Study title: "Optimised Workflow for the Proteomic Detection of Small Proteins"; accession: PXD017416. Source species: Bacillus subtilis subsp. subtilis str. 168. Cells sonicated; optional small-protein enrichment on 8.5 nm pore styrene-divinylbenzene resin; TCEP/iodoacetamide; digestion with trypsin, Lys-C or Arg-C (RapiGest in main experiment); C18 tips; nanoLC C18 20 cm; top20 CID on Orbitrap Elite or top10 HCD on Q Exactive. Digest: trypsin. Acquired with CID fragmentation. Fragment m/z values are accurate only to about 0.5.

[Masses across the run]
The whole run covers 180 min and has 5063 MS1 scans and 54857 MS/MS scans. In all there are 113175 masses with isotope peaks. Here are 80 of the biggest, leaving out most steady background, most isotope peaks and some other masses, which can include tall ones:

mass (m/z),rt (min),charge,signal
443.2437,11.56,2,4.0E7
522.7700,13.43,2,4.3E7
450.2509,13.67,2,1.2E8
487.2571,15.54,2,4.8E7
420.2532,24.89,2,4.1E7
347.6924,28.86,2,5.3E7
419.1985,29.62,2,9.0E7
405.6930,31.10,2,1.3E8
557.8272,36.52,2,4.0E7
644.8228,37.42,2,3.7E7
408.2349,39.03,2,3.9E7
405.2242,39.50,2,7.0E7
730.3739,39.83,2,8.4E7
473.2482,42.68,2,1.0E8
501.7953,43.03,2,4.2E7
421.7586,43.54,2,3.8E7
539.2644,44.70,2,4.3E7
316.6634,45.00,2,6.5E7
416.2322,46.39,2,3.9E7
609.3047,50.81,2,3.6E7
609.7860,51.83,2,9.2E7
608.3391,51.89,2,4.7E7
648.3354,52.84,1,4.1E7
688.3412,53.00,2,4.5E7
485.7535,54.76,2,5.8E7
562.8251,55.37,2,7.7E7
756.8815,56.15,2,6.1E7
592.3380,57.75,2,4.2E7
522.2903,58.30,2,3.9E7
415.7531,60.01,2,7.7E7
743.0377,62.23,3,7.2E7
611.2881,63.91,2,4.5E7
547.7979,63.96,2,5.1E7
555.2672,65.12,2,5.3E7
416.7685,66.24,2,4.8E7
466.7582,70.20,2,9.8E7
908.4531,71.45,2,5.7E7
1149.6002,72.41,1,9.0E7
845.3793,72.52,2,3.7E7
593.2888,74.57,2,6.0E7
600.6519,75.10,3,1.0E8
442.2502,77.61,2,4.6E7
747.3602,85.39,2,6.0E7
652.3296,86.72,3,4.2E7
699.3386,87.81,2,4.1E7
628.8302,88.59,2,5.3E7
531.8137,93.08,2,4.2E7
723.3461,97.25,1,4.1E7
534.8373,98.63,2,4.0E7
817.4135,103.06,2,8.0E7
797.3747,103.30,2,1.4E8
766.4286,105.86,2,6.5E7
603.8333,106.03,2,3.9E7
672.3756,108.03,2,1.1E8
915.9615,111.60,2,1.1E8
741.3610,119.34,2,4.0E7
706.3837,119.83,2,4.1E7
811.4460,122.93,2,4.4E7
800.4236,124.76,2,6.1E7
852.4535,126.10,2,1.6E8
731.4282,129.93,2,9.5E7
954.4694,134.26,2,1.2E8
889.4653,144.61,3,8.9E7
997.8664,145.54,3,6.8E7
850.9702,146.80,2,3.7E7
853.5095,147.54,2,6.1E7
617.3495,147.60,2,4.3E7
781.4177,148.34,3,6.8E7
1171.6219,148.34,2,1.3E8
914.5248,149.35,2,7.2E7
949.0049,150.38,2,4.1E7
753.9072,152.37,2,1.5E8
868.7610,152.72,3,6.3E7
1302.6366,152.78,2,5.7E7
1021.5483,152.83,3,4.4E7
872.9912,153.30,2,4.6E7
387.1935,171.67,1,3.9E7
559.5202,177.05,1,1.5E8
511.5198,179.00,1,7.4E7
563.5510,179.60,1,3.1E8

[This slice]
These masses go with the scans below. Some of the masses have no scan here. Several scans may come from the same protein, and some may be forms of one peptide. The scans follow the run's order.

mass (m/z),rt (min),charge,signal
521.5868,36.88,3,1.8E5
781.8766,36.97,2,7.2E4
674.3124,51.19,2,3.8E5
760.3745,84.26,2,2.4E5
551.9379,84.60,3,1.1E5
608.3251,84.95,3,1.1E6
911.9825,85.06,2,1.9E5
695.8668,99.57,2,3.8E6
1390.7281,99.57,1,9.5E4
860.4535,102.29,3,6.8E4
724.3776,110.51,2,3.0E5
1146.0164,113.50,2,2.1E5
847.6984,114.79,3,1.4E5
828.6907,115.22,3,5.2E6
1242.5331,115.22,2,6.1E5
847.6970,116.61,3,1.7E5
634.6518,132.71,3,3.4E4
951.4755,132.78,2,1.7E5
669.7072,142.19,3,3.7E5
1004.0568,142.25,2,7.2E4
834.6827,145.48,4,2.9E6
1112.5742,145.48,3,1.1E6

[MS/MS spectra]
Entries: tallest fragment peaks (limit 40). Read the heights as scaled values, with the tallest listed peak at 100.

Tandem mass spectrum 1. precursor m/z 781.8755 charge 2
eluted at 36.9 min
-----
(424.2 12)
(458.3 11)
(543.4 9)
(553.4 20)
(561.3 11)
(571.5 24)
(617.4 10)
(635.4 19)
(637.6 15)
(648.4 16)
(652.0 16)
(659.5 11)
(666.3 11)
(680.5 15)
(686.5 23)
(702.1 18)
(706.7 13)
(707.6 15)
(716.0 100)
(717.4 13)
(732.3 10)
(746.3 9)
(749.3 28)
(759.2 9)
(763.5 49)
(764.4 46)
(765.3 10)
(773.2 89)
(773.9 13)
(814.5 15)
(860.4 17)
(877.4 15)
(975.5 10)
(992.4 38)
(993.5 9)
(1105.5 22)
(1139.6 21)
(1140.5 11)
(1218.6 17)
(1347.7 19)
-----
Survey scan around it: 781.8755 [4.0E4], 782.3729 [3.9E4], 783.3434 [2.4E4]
Possible peptides:
1. SKEIIDQTSHYGAN | 0.99
Assignments:
y4: 424.2
b4: 458.3
a5: 543.4
b5-H2O: 553.4
y5: 561.3
b5: 571.5
y6: 648.4
b11²⁺: 652.0
b12²⁺: 680.5
b6: 686.5
b13²⁺: 716.0
y7: 749.3
prec-H2O²⁺: 773.2
b7: 814.5
y8-NH3: 860.4
y8: 877.4
y9: 992.4
y9+i: 993.5
y10: 1105.5
b10: 1139.6
b10+i: 1140.5
y11: 1218.6
y12: 1347.7

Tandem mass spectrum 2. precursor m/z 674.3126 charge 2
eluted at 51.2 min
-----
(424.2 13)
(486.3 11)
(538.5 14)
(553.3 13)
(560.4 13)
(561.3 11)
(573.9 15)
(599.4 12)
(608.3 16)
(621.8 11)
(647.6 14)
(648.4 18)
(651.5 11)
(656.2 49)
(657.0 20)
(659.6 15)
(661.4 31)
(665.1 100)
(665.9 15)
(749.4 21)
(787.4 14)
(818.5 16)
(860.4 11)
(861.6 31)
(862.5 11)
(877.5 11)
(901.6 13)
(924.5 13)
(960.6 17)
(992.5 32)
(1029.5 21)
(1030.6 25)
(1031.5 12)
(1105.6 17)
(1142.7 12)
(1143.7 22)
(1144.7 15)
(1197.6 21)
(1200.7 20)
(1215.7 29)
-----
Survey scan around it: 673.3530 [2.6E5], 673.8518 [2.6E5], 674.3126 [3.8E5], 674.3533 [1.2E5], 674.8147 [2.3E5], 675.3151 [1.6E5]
Against scan 1, the neutral mass is about 215.13 Da lighter. Shared peaks include scan 1's y4, y5, y6, y7, y8, y9 and y10. Shifted by that mass: scan 1's b7 to 599.4 (b5 here), b10 to 924.5 (b8 here).
Possible peptides:
1. EIIDQTSHYGAN | 0.99
Assignments:
y4: 424.2
y10²⁺: 553.3
y5: 561.3
b5: 599.4
y6: 648.4
prec-H2O²⁺: 665.1
y7: 749.4
b7: 787.4
y8: 877.5
b8: 924.5
y9: 992.5
y10: 1105.6
b11-H2O: 1197.6
y11-H2O: 1200.7
b11: 1215.7

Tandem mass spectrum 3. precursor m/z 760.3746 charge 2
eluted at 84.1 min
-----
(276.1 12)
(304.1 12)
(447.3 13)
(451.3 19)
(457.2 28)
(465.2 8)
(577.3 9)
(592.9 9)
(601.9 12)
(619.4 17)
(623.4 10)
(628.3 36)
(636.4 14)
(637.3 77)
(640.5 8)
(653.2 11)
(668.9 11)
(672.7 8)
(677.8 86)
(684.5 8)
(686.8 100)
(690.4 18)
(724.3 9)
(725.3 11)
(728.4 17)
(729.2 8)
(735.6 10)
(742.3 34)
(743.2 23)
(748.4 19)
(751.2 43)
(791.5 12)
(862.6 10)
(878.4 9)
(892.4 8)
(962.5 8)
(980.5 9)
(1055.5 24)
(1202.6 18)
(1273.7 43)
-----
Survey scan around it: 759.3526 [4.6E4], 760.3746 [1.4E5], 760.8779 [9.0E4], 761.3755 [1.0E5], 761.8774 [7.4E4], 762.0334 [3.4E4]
Possible peptides:
1. SRPSYVTTYFAVE | 0.99
Assignments:
y4-H2O: 447.3
y4: 465.2
b10²⁺: 601.9
y5: 628.3
b11²⁺: 637.3
b12²⁺: 686.8
b6: 690.4
prec-H2O²⁺: 751.2
b7: 791.5
b8: 892.4
b9: 1055.5
b10: 1202.6
b11: 1273.7

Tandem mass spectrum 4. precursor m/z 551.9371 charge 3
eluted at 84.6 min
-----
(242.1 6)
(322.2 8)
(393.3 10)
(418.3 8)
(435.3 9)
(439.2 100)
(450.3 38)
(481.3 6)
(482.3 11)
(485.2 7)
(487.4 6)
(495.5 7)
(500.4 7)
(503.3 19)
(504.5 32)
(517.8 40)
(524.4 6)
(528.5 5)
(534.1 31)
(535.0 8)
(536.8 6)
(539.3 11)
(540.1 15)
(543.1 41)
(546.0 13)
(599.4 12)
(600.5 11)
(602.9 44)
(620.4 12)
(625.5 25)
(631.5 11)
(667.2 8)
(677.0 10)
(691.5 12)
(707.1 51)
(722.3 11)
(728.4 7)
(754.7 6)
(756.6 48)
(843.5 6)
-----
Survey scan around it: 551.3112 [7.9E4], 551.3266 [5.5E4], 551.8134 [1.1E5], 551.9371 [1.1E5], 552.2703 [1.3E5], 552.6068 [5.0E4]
Possible peptides:
1. HGPDDAEIQAAVGAFR | 0.90
Assignments:
y2: 322.2
y3: 393.3
b8²⁺: 418.3
y4: 450.3
b9²⁺: 482.3
b10²⁺: 517.8
prec-H2O³⁺: 546.0
b12²⁺: 602.9
y6: 620.4
b13²⁺: 631.5
y7: 691.5
b7: 722.3

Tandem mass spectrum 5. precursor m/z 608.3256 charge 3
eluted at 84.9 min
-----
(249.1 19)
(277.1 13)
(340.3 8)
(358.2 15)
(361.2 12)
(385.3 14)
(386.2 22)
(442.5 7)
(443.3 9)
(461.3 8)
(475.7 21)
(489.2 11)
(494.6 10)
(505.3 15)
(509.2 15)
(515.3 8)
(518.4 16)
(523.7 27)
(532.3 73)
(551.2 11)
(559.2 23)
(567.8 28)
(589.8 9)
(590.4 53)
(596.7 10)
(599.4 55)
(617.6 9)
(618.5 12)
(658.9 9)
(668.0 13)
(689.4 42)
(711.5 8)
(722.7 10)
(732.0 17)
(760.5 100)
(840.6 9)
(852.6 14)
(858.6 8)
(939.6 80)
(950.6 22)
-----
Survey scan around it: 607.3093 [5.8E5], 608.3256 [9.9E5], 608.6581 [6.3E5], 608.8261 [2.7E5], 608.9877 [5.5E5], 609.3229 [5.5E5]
Possible peptides:
1. HPGFAVLNNIAVTQEGR | 0.99
Assignments:
y3: 361.2
b9²⁺: 475.7
y4: 489.2
y9²⁺: 494.6
b10²⁺: 532.3
b11²⁺: 567.8
y5: 590.4
b12²⁺: 617.6
b13-H2O²⁺: 658.9
b13²⁺: 668.0
y6: 689.4
b14²⁺: 732.0
y7: 760.5
b9: 950.6

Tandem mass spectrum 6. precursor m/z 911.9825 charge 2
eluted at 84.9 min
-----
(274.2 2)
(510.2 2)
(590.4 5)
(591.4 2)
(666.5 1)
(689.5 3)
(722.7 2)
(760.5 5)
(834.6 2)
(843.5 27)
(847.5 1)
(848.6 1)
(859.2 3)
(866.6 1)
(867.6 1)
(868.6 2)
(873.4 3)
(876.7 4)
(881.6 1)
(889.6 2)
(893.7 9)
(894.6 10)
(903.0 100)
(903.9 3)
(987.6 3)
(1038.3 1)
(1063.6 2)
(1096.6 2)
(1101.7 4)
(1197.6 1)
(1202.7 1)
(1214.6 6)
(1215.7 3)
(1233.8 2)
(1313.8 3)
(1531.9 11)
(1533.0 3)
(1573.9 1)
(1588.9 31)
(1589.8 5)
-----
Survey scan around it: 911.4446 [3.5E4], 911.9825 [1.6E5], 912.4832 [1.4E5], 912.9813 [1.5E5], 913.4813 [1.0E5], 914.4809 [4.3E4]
The same neutral mass as scan 5, at another charge and at about the same time. Shared peaks include scan 5's y5, y6 and y7.
Possible peptides:
1. HPGFAVLNNIAVTQEGR | 0.99
Assignments:
b3-H2O: 274.2
b5: 510.2
y5: 590.4
y6: 689.5
y7: 760.5
y16²⁺: 843.5
y8: 873.4
prec-H2O²⁺: 903.0
y9: 987.6
b10: 1063.6
y10: 1101.7
y11: 1214.6
b12: 1233.8
y12: 1313.8
y14: 1531.9
y14+i: 1533.0
b15-H2O: 1573.9
y15: 1588.9
y15+i: 1589.8

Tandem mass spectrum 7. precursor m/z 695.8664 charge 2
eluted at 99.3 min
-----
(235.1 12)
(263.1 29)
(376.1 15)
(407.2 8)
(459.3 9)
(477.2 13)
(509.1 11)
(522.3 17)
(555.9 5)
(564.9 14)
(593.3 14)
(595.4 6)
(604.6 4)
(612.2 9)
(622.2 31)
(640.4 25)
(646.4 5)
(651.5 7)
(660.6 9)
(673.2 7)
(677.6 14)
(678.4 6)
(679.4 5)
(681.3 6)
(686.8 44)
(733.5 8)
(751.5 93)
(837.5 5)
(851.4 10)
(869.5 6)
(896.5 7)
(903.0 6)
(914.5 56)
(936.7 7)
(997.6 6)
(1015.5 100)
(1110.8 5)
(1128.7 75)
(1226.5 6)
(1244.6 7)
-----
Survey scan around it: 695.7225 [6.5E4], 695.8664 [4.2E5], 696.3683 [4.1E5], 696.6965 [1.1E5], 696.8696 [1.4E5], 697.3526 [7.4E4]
Possible peptides:
1. VYITYGTADFLK | 0.99
Assignments:
a2: 235.1
b2: 263.1
b3 or y7²⁺: 376.1
y3: 407.2
b4-H2O: 459.3
b4: 477.2
y4: 522.3
y10-H2O²⁺: 555.9
y10²⁺: 564.9
y5: 593.3
b5-H2O: 622.2
b5: 640.4
y11²⁺: 646.4
prec-H2O²⁺: 686.8
y7-H2O: 733.5
y7: 751.5
b8-H2O: 851.4
b8: 869.5
y8-H2O: 896.5
y8: 914.5
y9-H2O: 997.6
y9: 1015.5
y10: 1128.7
b11-H2O: 1226.5
b11: 1244.6

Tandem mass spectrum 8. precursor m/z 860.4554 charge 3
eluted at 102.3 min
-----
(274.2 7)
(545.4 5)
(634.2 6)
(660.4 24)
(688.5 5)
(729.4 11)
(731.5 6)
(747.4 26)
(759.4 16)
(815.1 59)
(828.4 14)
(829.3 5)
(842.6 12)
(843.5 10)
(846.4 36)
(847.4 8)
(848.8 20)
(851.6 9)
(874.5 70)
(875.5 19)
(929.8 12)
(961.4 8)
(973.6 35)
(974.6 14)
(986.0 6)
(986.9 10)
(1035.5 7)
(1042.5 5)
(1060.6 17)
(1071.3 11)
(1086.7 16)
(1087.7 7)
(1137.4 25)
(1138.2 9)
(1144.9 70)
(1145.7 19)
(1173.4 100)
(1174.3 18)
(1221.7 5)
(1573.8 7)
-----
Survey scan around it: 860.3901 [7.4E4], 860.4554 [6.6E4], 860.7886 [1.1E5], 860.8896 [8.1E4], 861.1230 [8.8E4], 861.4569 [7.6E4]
Possible peptides:
1. HPGFAVLNNIAVTQEGRPLFENR | 0.99
Assignments:
b3-H2O: 274.2
y5-H2O: 660.4
y13²⁺: 759.4
y22³⁺ or y14²⁺: 815.1
y16²⁺: 929.8
y17²⁺: 986.0
y19²⁺: 1071.3
y20²⁺: 1144.9
y21²⁺: 1173.4
y22²⁺: 1221.7
b15-H2O: 1573.8

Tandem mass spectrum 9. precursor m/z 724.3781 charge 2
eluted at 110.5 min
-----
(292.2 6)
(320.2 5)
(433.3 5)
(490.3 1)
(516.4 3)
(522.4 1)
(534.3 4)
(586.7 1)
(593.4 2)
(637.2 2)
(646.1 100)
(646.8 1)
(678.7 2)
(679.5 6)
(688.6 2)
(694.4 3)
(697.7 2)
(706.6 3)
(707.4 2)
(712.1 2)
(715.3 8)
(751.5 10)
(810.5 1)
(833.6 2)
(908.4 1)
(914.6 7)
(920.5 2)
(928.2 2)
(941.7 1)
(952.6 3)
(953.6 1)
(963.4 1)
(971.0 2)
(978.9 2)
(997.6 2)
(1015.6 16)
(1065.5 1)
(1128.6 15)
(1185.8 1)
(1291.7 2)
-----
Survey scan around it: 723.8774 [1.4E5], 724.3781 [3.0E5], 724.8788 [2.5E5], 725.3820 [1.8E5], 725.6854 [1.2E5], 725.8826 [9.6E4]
Relative to scan 7, this peptide measures about 57.02 Da heavier. Recurring here: that scan's y4, y5, y7, y8, y9, y10 and y11²⁺. Moved by the same mass: that scan's b2 to 320.2, b4 to 534.3.
Possible peptides:
1. (+57.02)-VYITYGTADFLK | 0.85
2. other | 0.15
Assignments:
a2: 292.2
b2: 320.2
b3: 433.3
b4-H2O: 516.4
y4: 522.4
b4: 534.3
y5: 593.4
y11²⁺: 646.1
b5-H2O: 679.5
y6: 694.4
prec-H2O²⁺: 715.3
y7: 751.5
y8: 914.6
y9: 1015.6
y10: 1128.6
y11: 1291.7

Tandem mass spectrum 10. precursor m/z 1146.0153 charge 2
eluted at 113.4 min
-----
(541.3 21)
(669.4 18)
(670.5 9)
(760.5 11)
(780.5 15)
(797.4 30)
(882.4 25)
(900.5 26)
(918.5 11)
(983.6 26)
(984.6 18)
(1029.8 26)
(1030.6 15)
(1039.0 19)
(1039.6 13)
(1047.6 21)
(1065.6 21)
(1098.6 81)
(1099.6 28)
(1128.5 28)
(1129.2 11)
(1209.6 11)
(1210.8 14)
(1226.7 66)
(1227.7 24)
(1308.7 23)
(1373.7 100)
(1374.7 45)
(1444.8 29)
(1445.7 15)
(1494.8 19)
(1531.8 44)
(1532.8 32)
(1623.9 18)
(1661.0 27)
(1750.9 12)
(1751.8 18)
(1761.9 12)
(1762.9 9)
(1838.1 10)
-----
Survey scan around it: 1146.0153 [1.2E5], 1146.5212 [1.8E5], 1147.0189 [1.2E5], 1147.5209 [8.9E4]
Possible peptides:
1. TLWETESAFQDWQQSGSYK | 0.99
Assignments:
y5: 541.3
y6: 669.4
y6+i: 670.5
b6: 760.5
y7-NH3: 780.5
y7: 797.4
b8-H2O: 900.5
b8: 918.5
y8: 983.6
y8+i: 984.6
y17²⁺: 1039.0
b9-H2O: 1047.6
b9: 1065.6
y9: 1098.6
y9+i: 1099.6
y10-NH3: 1209.6
y10: 1226.7
y10+i: 1227.7
b11: 1308.7
y11: 1373.7
y11+i: 1374.7
y12: 1444.8
y12+i: 1445.7
b12: 1494.8
y13: 1531.8
y13+i: 1532.8
y14: 1661.0
b14: 1750.9
y15: 1761.9
y15+i: 1762.9
b15: 1838.1

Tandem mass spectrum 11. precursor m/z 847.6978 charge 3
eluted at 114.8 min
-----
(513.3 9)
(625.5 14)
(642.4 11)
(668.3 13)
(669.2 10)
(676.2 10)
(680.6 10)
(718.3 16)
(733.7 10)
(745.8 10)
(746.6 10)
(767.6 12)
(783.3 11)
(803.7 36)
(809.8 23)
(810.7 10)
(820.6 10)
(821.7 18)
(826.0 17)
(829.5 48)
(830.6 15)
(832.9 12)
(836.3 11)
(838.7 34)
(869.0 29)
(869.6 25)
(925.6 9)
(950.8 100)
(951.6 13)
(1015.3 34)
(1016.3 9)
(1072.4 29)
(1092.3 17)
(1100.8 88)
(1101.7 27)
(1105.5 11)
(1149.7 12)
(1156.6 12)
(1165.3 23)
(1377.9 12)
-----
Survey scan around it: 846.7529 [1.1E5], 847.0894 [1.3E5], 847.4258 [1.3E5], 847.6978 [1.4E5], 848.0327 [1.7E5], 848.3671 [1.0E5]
Possible peptides:
1. DPEGNEYMDMLSAYSAVNQGH(+57.02)R | 0.70
2. other | 0.30
Assignments:
b5: 513.3
b6-NH3: 625.5
b6: 642.4
y5: 668.3
y12²⁺: 680.6
y6: 767.6
y14²⁺: 803.7
y7-H2O: 820.6
y7-NH3: 821.7
y7: 838.7
y15²⁺: 869.0
y8: 925.6
y16²⁺: 950.8
y17²⁺: 1015.3
y18²⁺: 1072.4
y19²⁺: 1100.8
y20²⁺: 1165.3

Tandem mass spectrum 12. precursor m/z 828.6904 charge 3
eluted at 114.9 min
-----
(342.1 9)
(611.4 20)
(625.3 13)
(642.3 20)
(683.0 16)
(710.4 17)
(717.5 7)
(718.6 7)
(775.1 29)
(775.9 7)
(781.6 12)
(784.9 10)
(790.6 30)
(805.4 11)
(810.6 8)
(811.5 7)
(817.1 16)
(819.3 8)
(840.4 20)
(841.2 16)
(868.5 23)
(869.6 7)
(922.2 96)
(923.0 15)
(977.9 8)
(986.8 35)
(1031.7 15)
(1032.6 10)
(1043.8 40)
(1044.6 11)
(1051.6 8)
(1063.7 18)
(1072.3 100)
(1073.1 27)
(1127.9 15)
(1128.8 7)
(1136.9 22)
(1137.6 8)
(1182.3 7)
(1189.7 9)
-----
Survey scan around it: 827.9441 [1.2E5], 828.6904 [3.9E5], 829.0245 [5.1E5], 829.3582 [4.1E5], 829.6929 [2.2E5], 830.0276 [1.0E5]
Possible peptides:
1. DPEGNEYMDMLSAYSAVNQGHR | 0.99
Assignments:
b3: 342.1
y5: 611.4
b6-NH3: 625.3
b6: 642.3
b12-H2O²⁺: 683.0
y6: 710.4
y13²⁺: 717.5
b13-H2O²⁺: 718.6
y14²⁺: 775.1
y7: 781.6
y21³⁺: 790.6
b7: 805.4
y15²⁺: 840.4
y8: 868.5
y8+i: 869.6
y16²⁺: 922.2
y17²⁺: 986.8
y9: 1031.7
y9+i: 1032.6
y18²⁺: 1043.8
b9: 1051.6
y19²⁺: 1072.3
y20²⁺: 1136.9
y11: 1189.7

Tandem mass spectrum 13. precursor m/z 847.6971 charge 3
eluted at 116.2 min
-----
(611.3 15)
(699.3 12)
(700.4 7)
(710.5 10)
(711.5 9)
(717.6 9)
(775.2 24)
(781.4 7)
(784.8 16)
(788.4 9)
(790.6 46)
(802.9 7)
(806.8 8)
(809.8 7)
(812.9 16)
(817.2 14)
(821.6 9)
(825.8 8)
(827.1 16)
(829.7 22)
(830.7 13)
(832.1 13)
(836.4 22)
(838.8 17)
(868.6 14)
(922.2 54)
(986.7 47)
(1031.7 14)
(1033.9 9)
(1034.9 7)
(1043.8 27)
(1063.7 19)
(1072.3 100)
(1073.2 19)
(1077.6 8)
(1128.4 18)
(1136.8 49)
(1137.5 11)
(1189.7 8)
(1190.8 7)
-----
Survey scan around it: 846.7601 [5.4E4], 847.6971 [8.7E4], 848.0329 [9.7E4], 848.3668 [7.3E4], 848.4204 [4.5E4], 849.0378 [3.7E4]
Compared with scan 12, the neutral mass is about 57.02 Da heavier. Shared peaks include that scan's y13²⁺, y14²⁺, y16²⁺, y17²⁺, y18²⁺, y19²⁺, y20²⁺ and y21³⁺. Shifted by that mass: scan 12's b6 to 699.3.
Possible peptides:
1. (+57.02)-DPEGNEYMDMLSAYSAVNQGHR | 0.60
2. D(+57.02)PEGNEYMDMLSAYSAVNQGHR | 0.05
3. other | 0.35
Assignments, assuming the first:
y5: 611.3
b6: 699.3
b6+i: 700.4
y6: 710.5
y13²⁺: 717.6
y14²⁺: 775.2
y7: 781.4
y21³⁺: 790.6
y8: 868.6
y16²⁺: 922.2
y17²⁺: 986.7
y9: 1031.7
y18²⁺: 1043.8
y19²⁺: 1072.3
y20²⁺: 1136.8
y11: 1189.7
y11+i: 1190.8

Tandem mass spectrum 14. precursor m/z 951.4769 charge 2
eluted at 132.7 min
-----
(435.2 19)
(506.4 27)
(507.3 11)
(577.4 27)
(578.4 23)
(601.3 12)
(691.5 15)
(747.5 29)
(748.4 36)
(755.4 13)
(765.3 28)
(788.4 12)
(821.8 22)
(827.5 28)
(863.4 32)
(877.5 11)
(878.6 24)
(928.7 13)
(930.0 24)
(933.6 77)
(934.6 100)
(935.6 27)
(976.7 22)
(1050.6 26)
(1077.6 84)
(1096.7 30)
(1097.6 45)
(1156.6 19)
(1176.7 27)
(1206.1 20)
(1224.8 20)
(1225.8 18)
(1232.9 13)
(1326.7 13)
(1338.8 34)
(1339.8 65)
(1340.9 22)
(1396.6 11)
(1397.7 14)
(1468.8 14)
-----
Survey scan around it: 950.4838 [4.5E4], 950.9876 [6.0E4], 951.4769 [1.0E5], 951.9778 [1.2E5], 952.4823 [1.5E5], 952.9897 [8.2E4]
Possible peptides:
1. FTDSINQYGEGLAAFLR | 0.99
Assignments:
y4: 506.4
y4+i: 507.3
y5: 577.4
y7: 747.5
b7-H2O: 788.4
y15²⁺: 827.5
y9: 933.6
y10: 1096.7
y11: 1224.8
y11+i: 1225.8
y12: 1338.8
b13: 1396.6

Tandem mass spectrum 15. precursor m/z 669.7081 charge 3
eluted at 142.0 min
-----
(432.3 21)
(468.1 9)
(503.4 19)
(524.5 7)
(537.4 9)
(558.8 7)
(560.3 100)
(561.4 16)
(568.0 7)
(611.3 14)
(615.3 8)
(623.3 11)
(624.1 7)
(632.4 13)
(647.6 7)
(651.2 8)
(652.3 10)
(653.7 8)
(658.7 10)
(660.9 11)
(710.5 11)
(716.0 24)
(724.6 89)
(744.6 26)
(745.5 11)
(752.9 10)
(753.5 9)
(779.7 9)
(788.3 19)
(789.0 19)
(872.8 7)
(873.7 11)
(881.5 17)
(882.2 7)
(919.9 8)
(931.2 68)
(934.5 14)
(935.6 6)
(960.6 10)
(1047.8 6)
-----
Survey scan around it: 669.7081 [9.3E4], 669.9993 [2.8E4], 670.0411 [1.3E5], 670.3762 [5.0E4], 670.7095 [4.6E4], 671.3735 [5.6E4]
Possible peptides:
1. NYHPLPIVISEALGAWVK | 0.99
Assignments:
y3: 432.3
b8²⁺: 468.1
y4: 503.4
b9²⁺: 524.5
y10²⁺: 537.4
b10-H2O²⁺: 558.8
y5: 560.3
y5+i: 561.4
b10²⁺: 568.0
b11²⁺: 632.4
b13²⁺: 724.6
y7: 744.6
y7+i: 745.5
b14²⁺: 752.9
b15-H2O²⁺: 779.7
b15²⁺ or y15-H2O²⁺: 788.3
y8: 873.7
b16²⁺: 881.5
b17²⁺: 931.2
b8: 934.5
b8+i: 935.6
y9: 960.6
b9: 1047.8

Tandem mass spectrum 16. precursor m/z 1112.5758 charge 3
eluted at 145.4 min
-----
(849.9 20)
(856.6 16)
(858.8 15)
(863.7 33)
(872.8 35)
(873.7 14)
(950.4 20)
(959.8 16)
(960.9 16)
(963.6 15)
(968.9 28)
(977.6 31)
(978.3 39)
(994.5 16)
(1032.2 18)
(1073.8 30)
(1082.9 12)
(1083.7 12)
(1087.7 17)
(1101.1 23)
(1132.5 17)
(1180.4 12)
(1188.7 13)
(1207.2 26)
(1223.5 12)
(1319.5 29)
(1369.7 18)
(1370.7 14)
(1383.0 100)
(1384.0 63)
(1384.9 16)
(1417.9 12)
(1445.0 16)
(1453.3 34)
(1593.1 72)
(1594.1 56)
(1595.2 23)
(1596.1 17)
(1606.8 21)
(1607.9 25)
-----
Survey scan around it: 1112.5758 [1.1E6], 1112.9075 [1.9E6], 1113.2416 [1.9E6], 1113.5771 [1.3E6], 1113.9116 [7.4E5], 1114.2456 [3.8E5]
Compared with scan 15, this peptide measures about 1328.60 Da heavier. The peaks in common include that scan's y8. Moved by the same mass, divided by the ion's charge: that scan's b8²⁺ to 1132.5 (b20²⁺ here), b9²⁺ to 1188.7 (b21²⁺ here).
Possible peptides:
1. EIIDQTSHYGANNYHPLPIVISEALGAWVK | 0.90
Assignments:
y8-NH3 or y16-H2O²⁺: 856.6
b15-H2O²⁺: 863.7
b15²⁺: 872.8
y8: 873.7
b17²⁺: 977.6
y27³⁺: 994.5
y28³⁺: 1032.2
y10: 1073.8
b19²⁺: 1082.9
b9: 1087.7
b20²⁺: 1132.5
b21²⁺: 1188.7
y13: 1383.0
y13+i: 1384.0
y15: 1593.1
y15+i: 1594.1
b14: 1606.8
b14+i: 1607.9

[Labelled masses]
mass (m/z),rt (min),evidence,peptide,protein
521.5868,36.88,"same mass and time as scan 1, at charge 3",SKEIIDQTSHYGAN,rocD
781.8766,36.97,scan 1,SKEIIDQTSHYGAN,rocD
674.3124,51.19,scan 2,EIIDQTSHYGAN,rocD
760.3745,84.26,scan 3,SRPSYVTTYFAVE,hmoB
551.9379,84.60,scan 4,HGPDDAEIQAAVGAFR,mta
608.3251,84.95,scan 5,HPGFAVLNNIAVTQEGR,hmoB
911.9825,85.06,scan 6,HPGFAVLNNIAVTQEGR,hmoB
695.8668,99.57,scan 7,VYITYGTADFLK,hmoB
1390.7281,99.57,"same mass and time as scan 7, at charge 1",VYITYGTADFLK,hmoB
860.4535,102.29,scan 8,HPGFAVLNNIAVTQEGRPLFENR,hmoB
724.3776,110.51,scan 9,(+57.02)-VYITYGTADFLK,hmoB
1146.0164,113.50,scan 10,TLWETESAFQDWQQSGSYK,hmoB
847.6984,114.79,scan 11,DPEGNEYMDMLSAYSAVNQGH(+57.02)R (uncertain),"rocD, if the peptide is right"
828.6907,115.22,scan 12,DPEGNEYMDMLSAYSAVNQGHR,rocD
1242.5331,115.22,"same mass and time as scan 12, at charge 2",DPEGNEYMDMLSAYSAVNQGHR,rocD
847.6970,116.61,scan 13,(+57.02)-DPEGNEYMDMLSAYSAVNQGHR (uncertain),"rocD, if the peptide is right"
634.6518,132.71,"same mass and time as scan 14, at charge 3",FTDSINQYGEGLAAFLR,mta
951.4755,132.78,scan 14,FTDSINQYGEGLAAFLR,mta
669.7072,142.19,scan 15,NYHPLPIVISEALGAWVK,rocD
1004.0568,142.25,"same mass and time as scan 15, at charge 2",NYHPLPIVISEALGAWVK,rocD
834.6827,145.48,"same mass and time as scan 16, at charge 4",EIIDQTSHYGANNYHPLPIVISEALGAWVK,rocD
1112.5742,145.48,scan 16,EIIDQTSHYGANNYHPLPIVISEALGAWVK,rocD

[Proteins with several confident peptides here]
- Scans 1, 2, 12, 15 and 16: 5 peptides of Ornithine aminotransferase (rocD, P38021). These scans cover residues 7-60 of its 401 residues. Scans 11 and 13 may belong here too.
- Scans 3, 5, 6, 7, 8, 9 and 10: 5 peptides of Heme-degrading monooxygenase HmoB (hmoB, P38049). These scans cover residues 3-14, 63-85, 117-135 and 154-166 of its 166 residues.
- Scans 4 and 14: 2 peptides of HTH-type transcriptional activator mta (mta, P71039). These scans cover residues 183-198 and 226-242 of its 257 residues.